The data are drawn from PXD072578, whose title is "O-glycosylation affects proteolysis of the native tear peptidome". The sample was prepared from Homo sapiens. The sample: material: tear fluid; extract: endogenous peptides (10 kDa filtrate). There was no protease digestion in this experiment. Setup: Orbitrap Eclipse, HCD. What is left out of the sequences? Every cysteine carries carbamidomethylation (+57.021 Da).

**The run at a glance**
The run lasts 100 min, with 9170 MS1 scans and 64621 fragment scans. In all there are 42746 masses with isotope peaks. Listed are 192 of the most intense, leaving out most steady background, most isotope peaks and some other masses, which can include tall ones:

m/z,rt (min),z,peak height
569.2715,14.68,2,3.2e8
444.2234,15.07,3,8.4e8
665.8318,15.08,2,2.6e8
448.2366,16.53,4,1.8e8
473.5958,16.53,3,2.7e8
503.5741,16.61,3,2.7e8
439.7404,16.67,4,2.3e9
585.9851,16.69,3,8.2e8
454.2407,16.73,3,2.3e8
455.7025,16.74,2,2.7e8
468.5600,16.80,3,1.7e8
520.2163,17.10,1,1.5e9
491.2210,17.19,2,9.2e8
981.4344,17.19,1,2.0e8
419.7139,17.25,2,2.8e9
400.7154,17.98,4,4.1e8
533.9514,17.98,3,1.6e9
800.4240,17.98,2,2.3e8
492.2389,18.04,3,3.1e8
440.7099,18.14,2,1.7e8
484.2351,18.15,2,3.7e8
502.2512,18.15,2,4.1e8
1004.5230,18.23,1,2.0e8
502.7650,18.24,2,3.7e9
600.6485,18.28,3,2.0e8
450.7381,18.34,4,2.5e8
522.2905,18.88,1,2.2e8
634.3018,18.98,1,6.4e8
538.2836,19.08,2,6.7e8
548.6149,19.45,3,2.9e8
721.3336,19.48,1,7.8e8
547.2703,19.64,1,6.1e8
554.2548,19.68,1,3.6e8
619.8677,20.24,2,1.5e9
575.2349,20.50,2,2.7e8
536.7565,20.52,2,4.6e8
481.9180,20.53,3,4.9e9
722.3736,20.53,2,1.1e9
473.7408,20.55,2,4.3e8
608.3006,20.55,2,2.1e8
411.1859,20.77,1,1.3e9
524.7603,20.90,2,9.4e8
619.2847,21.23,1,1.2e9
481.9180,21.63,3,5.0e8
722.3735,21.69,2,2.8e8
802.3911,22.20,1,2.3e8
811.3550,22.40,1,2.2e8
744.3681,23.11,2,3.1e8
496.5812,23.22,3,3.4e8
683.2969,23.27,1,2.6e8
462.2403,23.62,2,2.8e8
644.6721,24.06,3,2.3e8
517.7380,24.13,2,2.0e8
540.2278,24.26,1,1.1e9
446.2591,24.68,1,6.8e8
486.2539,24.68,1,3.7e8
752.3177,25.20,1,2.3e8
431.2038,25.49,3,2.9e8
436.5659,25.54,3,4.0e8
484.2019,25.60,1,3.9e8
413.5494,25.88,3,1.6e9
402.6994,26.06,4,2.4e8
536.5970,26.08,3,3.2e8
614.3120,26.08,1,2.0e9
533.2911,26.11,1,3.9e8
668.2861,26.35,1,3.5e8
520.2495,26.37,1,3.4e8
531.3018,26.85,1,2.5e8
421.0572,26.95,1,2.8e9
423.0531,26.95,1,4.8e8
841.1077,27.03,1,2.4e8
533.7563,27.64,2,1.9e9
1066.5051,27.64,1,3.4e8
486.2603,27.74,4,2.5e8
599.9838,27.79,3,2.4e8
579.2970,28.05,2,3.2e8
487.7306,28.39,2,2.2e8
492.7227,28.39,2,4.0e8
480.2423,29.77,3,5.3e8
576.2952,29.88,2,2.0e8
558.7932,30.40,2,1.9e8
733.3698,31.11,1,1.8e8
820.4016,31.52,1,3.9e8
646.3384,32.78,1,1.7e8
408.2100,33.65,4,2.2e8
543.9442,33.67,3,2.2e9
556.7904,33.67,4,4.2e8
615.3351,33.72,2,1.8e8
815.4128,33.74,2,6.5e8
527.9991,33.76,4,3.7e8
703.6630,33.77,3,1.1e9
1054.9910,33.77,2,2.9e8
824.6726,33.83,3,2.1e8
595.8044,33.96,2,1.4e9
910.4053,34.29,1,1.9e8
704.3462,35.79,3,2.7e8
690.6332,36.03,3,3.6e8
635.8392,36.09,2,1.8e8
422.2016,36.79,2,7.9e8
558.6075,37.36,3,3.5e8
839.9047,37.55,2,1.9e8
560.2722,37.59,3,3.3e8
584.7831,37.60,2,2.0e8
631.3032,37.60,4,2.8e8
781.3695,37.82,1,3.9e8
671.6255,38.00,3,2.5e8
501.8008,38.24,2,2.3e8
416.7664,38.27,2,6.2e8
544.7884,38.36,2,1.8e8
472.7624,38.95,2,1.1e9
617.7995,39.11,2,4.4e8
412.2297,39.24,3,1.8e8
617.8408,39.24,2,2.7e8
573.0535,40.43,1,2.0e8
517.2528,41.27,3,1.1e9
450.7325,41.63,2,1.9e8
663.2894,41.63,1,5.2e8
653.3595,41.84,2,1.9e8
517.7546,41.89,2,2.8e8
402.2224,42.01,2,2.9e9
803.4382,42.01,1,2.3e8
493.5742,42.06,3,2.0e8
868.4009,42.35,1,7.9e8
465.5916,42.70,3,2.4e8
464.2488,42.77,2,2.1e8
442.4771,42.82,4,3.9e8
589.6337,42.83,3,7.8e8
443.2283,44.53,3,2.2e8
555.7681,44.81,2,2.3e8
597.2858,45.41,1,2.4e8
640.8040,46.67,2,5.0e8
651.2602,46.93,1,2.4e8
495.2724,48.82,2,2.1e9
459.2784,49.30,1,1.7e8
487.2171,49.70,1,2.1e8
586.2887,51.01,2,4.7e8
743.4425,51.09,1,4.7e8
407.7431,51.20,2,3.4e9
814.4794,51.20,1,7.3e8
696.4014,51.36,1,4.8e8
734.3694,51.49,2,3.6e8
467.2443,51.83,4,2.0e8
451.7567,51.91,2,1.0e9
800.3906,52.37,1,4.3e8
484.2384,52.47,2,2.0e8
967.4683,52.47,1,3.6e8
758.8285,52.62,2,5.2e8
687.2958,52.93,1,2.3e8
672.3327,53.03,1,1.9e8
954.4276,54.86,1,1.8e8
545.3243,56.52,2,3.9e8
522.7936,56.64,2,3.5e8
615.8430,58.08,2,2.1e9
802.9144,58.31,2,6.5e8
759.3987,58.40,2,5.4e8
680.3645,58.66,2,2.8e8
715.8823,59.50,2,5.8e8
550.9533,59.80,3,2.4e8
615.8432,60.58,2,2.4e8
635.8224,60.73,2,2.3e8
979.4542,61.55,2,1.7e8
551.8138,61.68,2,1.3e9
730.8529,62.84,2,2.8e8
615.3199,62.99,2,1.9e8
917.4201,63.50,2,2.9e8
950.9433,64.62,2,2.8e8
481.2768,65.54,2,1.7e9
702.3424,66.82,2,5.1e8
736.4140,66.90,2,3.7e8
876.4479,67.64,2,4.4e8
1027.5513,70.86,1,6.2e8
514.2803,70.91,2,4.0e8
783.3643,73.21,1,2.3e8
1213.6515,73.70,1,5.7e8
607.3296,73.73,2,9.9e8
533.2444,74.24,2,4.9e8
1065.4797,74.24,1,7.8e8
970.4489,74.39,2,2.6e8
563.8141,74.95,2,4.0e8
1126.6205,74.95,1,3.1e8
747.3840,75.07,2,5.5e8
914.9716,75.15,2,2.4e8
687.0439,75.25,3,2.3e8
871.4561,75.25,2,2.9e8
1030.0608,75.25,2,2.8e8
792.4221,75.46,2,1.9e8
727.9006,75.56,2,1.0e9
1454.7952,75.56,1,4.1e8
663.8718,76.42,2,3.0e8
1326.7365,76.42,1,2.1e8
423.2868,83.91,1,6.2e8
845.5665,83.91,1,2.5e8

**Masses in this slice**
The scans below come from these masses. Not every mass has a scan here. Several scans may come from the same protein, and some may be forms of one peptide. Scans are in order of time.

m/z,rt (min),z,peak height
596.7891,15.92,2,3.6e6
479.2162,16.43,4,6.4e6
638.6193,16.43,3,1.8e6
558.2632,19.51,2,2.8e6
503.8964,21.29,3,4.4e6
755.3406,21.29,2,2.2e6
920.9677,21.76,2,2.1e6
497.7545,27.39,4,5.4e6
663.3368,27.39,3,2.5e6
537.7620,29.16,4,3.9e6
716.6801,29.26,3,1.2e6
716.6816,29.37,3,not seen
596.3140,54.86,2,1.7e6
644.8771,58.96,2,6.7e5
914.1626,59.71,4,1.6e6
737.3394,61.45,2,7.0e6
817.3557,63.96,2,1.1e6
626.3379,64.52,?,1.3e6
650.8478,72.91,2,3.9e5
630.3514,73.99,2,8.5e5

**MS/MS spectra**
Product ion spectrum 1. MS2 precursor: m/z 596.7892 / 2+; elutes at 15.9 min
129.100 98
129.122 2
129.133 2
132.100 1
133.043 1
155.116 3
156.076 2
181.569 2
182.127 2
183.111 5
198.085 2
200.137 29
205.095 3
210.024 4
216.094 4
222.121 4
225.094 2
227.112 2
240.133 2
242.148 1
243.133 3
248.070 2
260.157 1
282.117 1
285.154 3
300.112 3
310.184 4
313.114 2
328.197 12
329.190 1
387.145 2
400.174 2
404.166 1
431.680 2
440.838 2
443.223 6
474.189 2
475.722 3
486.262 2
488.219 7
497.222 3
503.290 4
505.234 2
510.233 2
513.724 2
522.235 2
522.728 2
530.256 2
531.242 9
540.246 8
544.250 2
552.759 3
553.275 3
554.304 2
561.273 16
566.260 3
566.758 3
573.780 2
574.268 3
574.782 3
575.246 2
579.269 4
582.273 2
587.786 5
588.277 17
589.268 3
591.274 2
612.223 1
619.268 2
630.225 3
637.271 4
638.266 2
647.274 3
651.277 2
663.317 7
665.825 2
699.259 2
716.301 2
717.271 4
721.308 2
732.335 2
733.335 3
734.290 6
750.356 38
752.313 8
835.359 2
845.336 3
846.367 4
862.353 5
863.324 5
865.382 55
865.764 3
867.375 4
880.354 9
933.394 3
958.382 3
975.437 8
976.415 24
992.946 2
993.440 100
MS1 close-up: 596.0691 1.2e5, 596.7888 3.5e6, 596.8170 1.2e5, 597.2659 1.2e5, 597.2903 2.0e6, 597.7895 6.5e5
Likeliest peptide: AKQDSCRSQL
Conf.: almost certain, 99%
Peak annotations: 132.10: y1 | 260.16: y2 | 503.29: y4 | 663.32: y5 | 750.36: y6 | 865.38: y7 | 993.44: y8 | 497.22: y8++ | 561.27: y9++ | 200.14: b2 | 328.20: b3 | 443.22: b4 | 530.26: b5 | 531.24: b9++ | 242.15: y2-H2O | 243.13: y2-NH3 | 486.26: y4-NH3 | 732.34: y6-H2O | 733.34: y6-NH3 | 975.44: y8-H2O | 976.42: y8-NH3 | 488.22: y8-H2O++ | 552.76: y9-NH3++ | 182.13: b2-H2O | 183.11: b2-NH3 | 310.18: b3-H2O | 522.24: b9-H2O++ | 522.73: b9-NH3++ | 587.79: prec-H2O++ | 588.28: prec-NH3++ | 248.07: internal SC | 133.04: imm C(cam)

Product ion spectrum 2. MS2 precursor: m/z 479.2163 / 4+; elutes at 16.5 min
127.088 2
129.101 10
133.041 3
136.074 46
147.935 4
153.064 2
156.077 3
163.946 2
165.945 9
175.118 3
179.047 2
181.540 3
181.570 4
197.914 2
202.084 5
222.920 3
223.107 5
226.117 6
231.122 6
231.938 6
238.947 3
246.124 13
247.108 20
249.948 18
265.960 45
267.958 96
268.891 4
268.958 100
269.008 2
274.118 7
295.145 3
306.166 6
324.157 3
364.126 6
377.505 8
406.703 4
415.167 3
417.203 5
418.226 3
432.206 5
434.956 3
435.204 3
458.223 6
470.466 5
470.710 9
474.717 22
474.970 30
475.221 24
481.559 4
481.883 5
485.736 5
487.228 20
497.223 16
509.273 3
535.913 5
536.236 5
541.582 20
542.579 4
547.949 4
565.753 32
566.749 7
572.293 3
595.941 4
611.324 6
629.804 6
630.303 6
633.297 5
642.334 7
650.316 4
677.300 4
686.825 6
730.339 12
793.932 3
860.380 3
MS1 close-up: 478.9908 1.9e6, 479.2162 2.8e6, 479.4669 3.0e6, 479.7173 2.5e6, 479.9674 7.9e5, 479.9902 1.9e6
Likeliest peptide: QYYSNKHCRGSTPRC
Conf.: almost certain, 99%
Peak annotations: 179.05: y1 | 432.21: y3 | 677.30: y6 | 417.20: y7++ | 497.22: y8++ | 565.75: y9++ | 377.51: y9+++ | 629.80: y10++ | 686.83: y11++ | 458.22: y11+++ | 730.34: y12++ | 487.23: y12+++ | 541.58: y13+++ | 595.94: y14+++ | 274.12: b2-H2O | 474.72: prec-H2O++++ | 474.97: prec-NH3++++ | 136.07: imm Y | 475.22: prec-NH3++++ isotope | 630.30: y10++ isotope

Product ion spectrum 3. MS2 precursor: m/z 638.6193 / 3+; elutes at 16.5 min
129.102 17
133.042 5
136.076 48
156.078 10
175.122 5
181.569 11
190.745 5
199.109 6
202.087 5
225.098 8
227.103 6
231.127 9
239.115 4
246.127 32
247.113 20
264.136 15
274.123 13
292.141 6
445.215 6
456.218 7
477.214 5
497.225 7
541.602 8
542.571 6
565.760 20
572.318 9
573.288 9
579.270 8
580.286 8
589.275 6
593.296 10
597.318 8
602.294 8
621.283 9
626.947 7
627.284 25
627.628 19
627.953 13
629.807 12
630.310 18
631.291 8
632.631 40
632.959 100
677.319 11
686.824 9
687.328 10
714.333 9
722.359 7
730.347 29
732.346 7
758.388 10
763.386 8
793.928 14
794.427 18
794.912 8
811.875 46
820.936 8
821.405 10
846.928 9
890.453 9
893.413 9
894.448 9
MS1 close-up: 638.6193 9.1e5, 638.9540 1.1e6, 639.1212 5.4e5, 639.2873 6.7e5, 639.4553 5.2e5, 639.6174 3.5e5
The same neutral mass as scan 2, at another charge and at about the same time. Recurring here: scan 2's y8++, y9++, y10++, y11++ and y12++.
Likeliest peptide: QYYSNKHCRGSTPRC
Conf.: almost certain, 99%
Peak annotations: 677.32: y6 | 497.23: y8++ | 565.76: y9++ | 629.81: y10++ | 686.82: y11++ | 730.35: y12++ | 811.88: y13++ | 893.41: y14++ | 621.28: y10-NH3++ | 274.12: b2-H2O | 264.14: a2 | 632.63: prec-H2O+++ | 632.96: prec-NH3+++ | 136.08: imm Y | 630.31: y10++ isotope | 687.33: y11++ isotope

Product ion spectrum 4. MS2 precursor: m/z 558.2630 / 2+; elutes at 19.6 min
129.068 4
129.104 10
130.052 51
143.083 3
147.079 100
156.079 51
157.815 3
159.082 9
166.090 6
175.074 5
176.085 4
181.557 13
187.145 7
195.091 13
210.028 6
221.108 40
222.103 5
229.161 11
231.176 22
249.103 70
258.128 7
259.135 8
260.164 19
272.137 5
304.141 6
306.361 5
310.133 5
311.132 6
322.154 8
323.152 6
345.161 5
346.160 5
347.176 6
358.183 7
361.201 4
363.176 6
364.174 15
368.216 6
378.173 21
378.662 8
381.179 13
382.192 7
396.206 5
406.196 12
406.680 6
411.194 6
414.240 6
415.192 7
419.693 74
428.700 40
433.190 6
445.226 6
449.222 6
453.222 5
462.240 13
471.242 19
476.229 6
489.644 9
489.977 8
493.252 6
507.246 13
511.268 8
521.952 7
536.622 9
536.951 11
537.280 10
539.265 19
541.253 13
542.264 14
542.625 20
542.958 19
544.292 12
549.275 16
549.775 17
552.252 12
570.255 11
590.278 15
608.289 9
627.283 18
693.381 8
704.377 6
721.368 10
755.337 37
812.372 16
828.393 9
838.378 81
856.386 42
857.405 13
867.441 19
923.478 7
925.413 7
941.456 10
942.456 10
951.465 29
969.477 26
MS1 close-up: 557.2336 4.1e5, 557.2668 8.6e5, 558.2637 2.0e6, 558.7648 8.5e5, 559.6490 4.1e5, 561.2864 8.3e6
Likeliest peptide: unknown

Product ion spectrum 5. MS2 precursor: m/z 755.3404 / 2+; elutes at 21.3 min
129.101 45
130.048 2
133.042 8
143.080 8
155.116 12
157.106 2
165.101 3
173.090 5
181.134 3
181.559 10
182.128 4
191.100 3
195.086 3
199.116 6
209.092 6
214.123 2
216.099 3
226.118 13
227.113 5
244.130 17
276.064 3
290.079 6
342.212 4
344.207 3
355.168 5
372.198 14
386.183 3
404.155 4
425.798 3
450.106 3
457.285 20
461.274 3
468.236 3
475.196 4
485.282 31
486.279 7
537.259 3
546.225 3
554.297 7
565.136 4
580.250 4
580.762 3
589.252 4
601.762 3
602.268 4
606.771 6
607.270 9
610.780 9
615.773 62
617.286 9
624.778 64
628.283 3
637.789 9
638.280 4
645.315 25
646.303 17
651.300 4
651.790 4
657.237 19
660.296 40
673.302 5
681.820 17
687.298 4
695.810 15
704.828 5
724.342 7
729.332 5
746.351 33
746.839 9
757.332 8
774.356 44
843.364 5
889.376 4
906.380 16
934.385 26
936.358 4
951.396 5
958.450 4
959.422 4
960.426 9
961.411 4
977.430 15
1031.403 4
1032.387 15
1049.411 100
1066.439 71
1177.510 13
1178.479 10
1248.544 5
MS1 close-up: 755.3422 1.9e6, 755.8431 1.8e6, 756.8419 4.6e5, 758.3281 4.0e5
Likeliest peptide: RSQLCECDKAAAT
Conf.: almost certain, 99%
Peak annotations: 191.10: y2 | 461.27: y5 | 372.20: b3 | 485.28: b4 | 645.32: b5 | 774.36: b6 | 934.39: b7 | 1049.41: b8 | 1177.51: b9 | 589.25: b9++ | 1248.54: b10 | 624.78: b10++ | 660.30: b11++ | 695.81: b12++ | 173.09: y2-H2O | 244.13: y3-H2O | 227.11: b2-NH3 | 355.17: b3-NH3 | 628.28: b5-NH3 | 757.33: b6-NH3 | 1031.40: b8-H2O | 1032.39: b8-NH3 | 580.25: b9-H2O++ | 615.77: b10-H2O++ | 651.30: b11-H2O++ | 651.79: b11-NH3++ | 687.30: b12-NH3++ | 344.21: a3 | 457.29: a4 | 746.84: prec-NH3++ | 143.08: internal AA | 216.10: internal SQ | 276.06: internal CD | 290.08: internal CE | 342.21: internal KAAA | 475.20: internal CDKA | 565.14: internal CECD | 133.04: imm C(cam)

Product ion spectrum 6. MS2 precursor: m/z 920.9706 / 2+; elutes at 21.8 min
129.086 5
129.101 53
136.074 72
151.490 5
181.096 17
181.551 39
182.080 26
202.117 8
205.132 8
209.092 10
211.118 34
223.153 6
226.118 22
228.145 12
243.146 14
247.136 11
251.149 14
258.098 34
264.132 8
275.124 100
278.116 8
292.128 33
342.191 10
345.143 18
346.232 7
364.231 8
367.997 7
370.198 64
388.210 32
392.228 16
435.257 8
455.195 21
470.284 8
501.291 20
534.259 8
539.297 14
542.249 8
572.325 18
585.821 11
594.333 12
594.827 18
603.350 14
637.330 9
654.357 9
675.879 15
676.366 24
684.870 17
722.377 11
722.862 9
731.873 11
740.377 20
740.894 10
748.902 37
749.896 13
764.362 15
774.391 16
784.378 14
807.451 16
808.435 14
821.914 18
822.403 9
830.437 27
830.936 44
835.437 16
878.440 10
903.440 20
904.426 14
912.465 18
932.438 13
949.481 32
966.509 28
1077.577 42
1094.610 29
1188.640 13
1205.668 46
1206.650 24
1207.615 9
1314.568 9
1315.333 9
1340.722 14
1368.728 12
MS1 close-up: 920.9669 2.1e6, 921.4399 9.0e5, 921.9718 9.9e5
Likeliest peptide: ARNKTTYNKKYQYY
Conf.: almost certain, 99%
Peak annotations: 182.08: y1 | 345.14: y2 | 764.36: y5 | 228.15: b2 | 342.19: b3 | 470.28: b4 | 835.44: b7 | 949.48: b8 | 1077.58: b9 | 539.30: b9++ | 1205.67: b10 | 603.35: b10++ | 1368.73: b11 | 684.87: b11++ | 748.90: b12++ | 830.44: b13++ | 455.20: y3-H2O | 211.12: b2-NH3 | 654.36: b6-H2O | 1188.64: b10-NH3 | 594.33: b10-H2O++ | 594.83: b10-NH3++ | 675.88: b11-H2O++ | 676.37: b11-NH3++ | 740.38: b12-NH3++ | 821.91: b13-NH3++ | 807.45: a7 | 912.47: prec-NH3++ | 136.07: imm Y | 830.94: b13++ isotope

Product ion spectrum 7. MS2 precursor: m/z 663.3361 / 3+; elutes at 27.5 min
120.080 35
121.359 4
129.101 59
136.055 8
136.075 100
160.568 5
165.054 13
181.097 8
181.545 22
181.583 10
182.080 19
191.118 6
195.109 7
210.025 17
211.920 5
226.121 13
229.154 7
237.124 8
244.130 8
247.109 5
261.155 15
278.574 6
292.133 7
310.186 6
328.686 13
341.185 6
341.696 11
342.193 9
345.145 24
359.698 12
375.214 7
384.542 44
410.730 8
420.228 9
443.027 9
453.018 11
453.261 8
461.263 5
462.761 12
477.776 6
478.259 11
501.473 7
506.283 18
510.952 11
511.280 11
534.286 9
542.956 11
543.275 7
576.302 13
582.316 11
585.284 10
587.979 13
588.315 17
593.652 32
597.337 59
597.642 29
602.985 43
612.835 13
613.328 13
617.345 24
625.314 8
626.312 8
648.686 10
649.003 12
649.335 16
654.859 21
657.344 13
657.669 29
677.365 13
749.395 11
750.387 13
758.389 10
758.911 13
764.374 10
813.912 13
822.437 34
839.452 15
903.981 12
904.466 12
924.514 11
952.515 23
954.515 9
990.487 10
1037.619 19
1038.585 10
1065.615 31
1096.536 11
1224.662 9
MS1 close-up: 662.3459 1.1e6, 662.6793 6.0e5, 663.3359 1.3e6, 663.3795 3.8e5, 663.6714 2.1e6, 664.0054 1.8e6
Against scan 6, this peptide measures about 147.06 Da heavier. The peaks in common include that scan's y1, y2 and y5. Shifted by that mass, divided by the ion's charge: scan 6's b2 to 375.21 (b3 here), b4 to 617.35 (b5 here), b8 to 1096.54 (b9 here), b9 to 1224.66 (b10 here), b9++ to 612.84 (b10++ here).
Likeliest peptide: FARNKTTYNKKYQYY
Conf.: almost certain, 99%
Peak annotations: 182.08: y1 | 345.15: y2 | 764.37: y5 | 585.28: y8++ | 750.39: y11++ | 375.21: b3 | 617.35: b5 | 359.70: b6++ | 1096.54: b9 | 1224.66: b10 | 612.84: b10++ | 822.44: b13++ | 903.98: b14++ | 749.40: b12-H2O++ | 813.91: b13-NH3++ | 191.12: a2 | 657.34: prec-H2O+++ | 657.67: prec-NH3+++ | 120.08: imm F | 136.08: imm Y

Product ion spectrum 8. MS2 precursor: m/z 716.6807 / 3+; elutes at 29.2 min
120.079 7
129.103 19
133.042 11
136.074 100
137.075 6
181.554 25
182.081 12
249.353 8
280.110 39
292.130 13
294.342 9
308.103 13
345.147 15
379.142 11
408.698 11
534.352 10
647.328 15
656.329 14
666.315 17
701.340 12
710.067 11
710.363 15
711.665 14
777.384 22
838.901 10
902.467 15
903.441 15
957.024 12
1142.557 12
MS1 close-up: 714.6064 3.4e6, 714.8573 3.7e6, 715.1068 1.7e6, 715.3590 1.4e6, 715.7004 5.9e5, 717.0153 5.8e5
Relative to scan 7, this peptide measures about 160.03 Da heavier. Recurring here: scan 7's y1 and y2. Moved by the same mass, divided by the ion's charge: that scan's b5 to 777.38 (b6 here), b13++ to 902.47 (b14++ here).
Likeliest peptide: CFARNKTTYNKKYQYY
Conf.: highly likely, 90%
Peak annotations: 182.08: y1 | 345.15: y2 | 308.10: b2 | 379.14: b3 | 777.38: b6 | 1142.56: b9 | 902.47: b14++ | 133.04: a1 | 280.11: a2 | 292.13: internal YQ | 120.08: imm F | 136.07: imm Y

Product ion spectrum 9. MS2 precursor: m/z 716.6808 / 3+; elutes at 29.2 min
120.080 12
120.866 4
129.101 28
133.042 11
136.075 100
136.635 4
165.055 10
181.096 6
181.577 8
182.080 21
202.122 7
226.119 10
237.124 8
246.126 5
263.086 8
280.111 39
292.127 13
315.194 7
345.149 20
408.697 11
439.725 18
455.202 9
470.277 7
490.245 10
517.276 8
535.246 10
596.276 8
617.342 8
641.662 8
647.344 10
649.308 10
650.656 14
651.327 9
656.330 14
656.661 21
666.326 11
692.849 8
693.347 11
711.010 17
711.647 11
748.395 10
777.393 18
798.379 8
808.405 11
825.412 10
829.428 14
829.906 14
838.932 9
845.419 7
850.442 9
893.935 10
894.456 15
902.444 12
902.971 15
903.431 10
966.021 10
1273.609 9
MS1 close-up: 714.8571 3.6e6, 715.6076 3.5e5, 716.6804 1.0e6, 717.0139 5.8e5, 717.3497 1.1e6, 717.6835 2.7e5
The same precursor as scan 8 and at about the same time. The peaks in common include that scan's b6, y1 and y2.
Likeliest peptide: CFARNKTTYNKKYQYY
Conf.: highly likely, 90%
Peak annotations: 182.08: y1 | 345.15: y2 | 535.25: b4 | 777.39: b6 | 439.73: b7++ | 490.25: b8++ | 692.85: b11++ | 902.44: b14++ | 748.40: b12-NH3++ | 829.43: b13-H2O++ | 829.91: b13-NH3++ | 893.94: b14-NH3++ | 133.04: a1 | 280.11: a2 | 711.01: prec-NH3+++ | 120.08: imm F | 136.08: imm Y | 693.35: b11++ isotope

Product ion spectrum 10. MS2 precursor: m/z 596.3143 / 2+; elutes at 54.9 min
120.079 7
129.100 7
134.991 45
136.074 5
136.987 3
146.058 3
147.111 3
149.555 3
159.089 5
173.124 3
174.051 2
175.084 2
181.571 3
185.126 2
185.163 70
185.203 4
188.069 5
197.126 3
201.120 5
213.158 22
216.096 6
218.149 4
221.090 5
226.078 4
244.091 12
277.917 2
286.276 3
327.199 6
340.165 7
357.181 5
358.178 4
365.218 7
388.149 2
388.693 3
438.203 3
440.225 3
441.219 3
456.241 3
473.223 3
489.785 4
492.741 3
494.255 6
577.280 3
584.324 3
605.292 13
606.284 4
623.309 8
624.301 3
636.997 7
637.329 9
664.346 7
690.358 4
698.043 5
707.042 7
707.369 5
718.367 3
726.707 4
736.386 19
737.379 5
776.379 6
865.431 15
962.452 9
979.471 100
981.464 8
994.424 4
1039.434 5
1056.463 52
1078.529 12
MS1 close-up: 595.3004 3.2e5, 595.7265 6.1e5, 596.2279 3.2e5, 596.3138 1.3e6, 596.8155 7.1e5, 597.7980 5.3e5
Likeliest peptide: LVNEYVELVN
Conf.: less likely, 30%
Peak annotations: 736.39: y6 | 865.43: y7 | 979.47: y8 | 1078.53: y9 | 213.16: b2 | 327.20: b3 | 456.24: b4 | 718.37: b6 | 962.45: y8-NH3 | 185.16: a2 | 216.10: internal NE-CO | 226.08: internal NE-H2O | 244.09: internal NE | 136.07: imm Y

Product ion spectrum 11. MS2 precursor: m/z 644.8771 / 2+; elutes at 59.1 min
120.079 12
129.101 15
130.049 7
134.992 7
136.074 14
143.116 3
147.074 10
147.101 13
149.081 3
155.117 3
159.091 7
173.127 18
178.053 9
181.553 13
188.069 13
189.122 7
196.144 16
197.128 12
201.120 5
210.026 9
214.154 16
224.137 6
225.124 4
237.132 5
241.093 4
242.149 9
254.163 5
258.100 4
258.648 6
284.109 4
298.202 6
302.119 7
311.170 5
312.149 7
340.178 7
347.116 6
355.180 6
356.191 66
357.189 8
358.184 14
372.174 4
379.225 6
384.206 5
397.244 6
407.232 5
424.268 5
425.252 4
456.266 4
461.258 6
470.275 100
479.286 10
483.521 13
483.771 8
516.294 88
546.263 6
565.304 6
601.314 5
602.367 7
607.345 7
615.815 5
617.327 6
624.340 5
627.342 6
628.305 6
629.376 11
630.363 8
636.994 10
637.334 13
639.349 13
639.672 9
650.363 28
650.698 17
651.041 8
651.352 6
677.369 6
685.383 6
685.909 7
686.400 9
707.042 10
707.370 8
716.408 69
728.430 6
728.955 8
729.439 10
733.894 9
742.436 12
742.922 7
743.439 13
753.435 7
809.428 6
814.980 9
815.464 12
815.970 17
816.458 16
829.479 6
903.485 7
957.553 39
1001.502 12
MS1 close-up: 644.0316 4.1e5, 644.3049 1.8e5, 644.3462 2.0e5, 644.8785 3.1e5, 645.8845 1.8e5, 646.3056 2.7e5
Likeliest peptide: unknown

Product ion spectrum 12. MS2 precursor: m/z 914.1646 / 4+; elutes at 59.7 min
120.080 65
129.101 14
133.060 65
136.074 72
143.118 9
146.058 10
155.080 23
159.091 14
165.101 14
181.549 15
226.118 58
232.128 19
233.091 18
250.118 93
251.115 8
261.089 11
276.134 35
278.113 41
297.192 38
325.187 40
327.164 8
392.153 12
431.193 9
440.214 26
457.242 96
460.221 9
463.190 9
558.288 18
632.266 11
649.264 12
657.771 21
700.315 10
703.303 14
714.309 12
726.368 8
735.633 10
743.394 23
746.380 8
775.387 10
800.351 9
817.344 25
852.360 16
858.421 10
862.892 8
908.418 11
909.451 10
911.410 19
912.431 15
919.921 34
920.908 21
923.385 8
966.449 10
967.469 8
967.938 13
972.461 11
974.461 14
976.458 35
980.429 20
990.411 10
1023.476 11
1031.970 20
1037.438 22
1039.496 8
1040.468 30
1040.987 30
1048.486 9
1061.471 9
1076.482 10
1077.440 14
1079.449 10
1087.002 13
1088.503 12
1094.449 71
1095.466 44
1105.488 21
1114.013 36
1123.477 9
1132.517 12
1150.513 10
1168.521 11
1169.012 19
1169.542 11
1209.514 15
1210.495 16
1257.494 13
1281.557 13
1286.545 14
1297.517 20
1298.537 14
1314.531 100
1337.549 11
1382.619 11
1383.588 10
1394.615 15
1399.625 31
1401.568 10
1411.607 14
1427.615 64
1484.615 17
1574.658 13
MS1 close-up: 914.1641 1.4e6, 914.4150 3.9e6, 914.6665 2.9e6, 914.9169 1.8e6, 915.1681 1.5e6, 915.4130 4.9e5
Likeliest peptide: no reliable match

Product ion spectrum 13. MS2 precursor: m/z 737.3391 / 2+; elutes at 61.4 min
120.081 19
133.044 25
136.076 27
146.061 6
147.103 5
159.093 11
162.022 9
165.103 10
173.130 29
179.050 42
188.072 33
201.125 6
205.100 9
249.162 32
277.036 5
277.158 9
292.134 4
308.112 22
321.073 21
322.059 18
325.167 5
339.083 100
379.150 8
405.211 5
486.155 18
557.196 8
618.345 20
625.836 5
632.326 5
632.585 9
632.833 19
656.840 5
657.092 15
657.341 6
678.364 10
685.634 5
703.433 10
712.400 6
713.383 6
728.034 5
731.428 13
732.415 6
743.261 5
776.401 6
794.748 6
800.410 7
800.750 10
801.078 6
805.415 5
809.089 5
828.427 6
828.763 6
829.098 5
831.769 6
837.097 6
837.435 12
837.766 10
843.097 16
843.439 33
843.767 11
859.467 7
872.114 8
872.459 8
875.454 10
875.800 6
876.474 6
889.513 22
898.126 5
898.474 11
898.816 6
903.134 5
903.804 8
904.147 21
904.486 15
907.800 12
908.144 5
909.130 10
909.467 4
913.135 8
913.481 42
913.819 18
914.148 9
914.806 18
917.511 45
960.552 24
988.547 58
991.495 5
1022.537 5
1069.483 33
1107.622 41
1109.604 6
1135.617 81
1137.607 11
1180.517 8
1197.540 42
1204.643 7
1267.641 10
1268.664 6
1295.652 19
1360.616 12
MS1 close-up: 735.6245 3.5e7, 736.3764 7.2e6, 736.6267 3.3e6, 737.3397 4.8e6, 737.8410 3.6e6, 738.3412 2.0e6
Likeliest peptide: IYQGRLWAFCC
Conf.: almost certain, 99%
Peak annotations: 179.05: y1 | 339.08: y2 | 486.16: y3 | 557.20: y4 | 1069.48: y8 | 1197.54: y9 | 1360.62: y10 | 277.16: b2 | 618.35: b5 | 731.43: b6 | 917.51: b7 | 988.55: b8 | 1135.62: b9 | 1295.65: b10 | 321.07: y2-H2O | 1180.52: y9-NH3 | 249.16: a2 | 703.43: a6 | 889.51: a7 | 960.55: a8 | 1107.62: a9 | 292.13: internal YQ | 308.11: internal FC | 379.15: internal AFC | 120.08: imm F | 133.04: imm C(cam) | 136.08: imm Y | 159.09: imm W

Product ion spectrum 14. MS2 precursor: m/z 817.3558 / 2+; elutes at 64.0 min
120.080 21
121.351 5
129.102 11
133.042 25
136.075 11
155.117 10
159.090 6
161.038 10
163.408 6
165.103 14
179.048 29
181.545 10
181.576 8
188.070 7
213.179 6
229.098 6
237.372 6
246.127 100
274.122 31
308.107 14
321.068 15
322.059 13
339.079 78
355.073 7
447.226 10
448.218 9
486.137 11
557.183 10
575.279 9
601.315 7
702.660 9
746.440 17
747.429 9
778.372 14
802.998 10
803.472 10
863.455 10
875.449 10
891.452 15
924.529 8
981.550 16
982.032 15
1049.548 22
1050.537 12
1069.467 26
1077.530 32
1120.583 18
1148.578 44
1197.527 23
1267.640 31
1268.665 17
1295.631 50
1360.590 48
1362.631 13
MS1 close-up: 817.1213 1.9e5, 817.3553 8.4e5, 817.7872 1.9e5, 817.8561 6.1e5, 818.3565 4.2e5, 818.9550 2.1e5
Compared with scan 13, this peptide measures about 160.03 Da heavier. Recurring here: that scan's y1, y2, y4, y8, y9 and y10. Shifted by that mass: scan 13's b5 to 778.37 (b6 here), b6 to 891.45 (b7 here), b7 to 1077.53 (b8 here), b8 to 1148.58 (b9 here), b9 to 1295.63 (b10 here).
Likeliest peptide: CIYQGRLWAFCC
Conf.: almost certain, 99%
Peak annotations: 179.05: y1 | 339.08: y2 | 557.18: y4 | 1069.47: y8 | 1197.53: y9 | 1360.59: y10 | 274.12: b2 | 778.37: b6 | 891.45: b7 | 1077.53: b8 | 1148.58: b9 | 1295.63: b10 | 161.04: y1-H2O | 321.07: y2-H2O | 133.04: a1 | 246.13: a2 | 863.46: a7 | 1267.64: a10 | 308.11: internal FC | 120.08: imm F | 136.08: imm Y | 159.09: imm W

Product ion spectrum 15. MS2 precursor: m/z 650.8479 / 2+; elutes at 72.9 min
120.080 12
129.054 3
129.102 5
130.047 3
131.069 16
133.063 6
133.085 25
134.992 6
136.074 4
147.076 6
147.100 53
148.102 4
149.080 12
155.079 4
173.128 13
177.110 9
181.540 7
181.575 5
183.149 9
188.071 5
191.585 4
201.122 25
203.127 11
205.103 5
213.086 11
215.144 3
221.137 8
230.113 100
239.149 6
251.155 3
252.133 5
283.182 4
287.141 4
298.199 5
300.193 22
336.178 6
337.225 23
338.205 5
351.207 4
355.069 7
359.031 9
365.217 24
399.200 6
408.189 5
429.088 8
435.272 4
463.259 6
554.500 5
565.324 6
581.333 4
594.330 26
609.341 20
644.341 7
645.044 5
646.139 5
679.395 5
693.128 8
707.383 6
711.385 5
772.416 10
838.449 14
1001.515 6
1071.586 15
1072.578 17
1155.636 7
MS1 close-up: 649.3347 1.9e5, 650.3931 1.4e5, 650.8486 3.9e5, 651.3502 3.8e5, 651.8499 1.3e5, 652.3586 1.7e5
Likeliest peptide: SLVYPFPGPIPN
Conf.: almost certain, 99%
Peak annotations: 133.06: y1 | 230.11: y2 | 594.33: y6 | 838.45: y8 | 1001.52: y9 | 201.12: b2 | 300.19: b3 | 463.26: b4 | 707.38: b6 | 1071.59: b10 | 213.09: y2-NH3 | 173.13: a2 | 609.34: internal PFPGPI | 120.08: imm F | 136.07: imm Y

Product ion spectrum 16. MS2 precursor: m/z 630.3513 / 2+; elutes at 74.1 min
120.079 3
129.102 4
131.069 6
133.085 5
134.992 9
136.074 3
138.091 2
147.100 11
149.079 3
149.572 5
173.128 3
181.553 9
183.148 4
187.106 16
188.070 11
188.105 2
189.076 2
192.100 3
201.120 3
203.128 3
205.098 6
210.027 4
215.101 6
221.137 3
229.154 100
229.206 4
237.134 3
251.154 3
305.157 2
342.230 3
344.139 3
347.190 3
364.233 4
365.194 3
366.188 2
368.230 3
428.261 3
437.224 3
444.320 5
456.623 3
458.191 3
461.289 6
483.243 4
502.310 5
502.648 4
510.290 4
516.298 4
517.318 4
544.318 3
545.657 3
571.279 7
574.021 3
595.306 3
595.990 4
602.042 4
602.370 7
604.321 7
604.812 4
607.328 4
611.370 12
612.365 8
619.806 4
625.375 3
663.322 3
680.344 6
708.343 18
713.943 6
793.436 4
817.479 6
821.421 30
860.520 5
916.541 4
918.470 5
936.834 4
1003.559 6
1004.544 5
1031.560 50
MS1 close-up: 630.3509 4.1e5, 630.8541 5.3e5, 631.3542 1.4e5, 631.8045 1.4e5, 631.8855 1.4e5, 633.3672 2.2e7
Likeliest peptide: DVENLHLPLPL
Conf.: highly likely, 95%
Peak annotations: 229.15: y2 | 215.10: b2 | 344.14: b3 | 458.19: b4 | 571.28: b5 | 708.34: b6 | 821.42: b7 | 918.47: b8 | 1031.56: b9 | 187.11: a2 | 680.34: a6 | 1003.56: a9 | 251.15: internal LH | 364.23: internal LHL | 365.19: internal NLH | 461.29: internal LHLP

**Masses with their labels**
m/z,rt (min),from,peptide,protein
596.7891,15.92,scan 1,AKQDSCRSQL,PLA2G2A
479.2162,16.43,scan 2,QYYSNKHCRGSTPRC,PLA2G2A
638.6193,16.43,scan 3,QYYSNKHCRGSTPRC,PLA2G2A
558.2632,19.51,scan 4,unknown,-
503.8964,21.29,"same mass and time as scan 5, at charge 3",RSQLCECDKAAAT,PLA2G2A
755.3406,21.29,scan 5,RSQLCECDKAAAT,PLA2G2A
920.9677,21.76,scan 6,ARNKTTYNKKYQYY,PLA2G2A
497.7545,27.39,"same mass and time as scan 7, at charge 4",FARNKTTYNKKYQYY,PLA2G2A
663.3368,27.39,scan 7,FARNKTTYNKKYQYY,PLA2G2A
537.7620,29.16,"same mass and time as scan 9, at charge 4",CFARNKTTYNKKYQYY,PLA2G2A
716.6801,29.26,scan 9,CFARNKTTYNKKYQYY,PLA2G2A
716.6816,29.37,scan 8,CFARNKTTYNKKYQYY,PLA2G2A
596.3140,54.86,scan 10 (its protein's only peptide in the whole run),LVNEYVELVN (only a guess),"ZER1, if the peptide is right (rests on one peptide)"
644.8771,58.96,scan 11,unknown,-
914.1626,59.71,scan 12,unknown,-
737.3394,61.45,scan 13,IYQGRLWAFCC,DEFA1 (or a close relative)
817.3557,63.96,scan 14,CIYQGRLWAFCC,DEFA1 (or a close relative)
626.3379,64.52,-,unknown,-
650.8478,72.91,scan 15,SLVYPFPGPIPN,"CSN2 of Bos taurus, a contaminant"
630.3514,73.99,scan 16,DVENLHLPLPL,"CSN2 of Bos taurus, a contaminant"

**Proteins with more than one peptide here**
- Scans 1, 2, 3, 5, 6, 7, 8 and 9: 6 peptides of Phospholipase A2, membrane associated (PLA2G2A, P14555). These scans cover residues 98-144 of its 144 residues.
- Scans 13 and 14: 2 peptides of Neutrophil defensin 1 (DEFA1, P59665). These scans cover residues 83-94 of its 94 residues. Each could also come from a close relative.
- Scans 15 and 16: 2 peptides of Beta-casein (CSN2, P02666, Bos taurus), a common contaminant. These scans cover residues 72-83 and 144-154 of its 224 residues.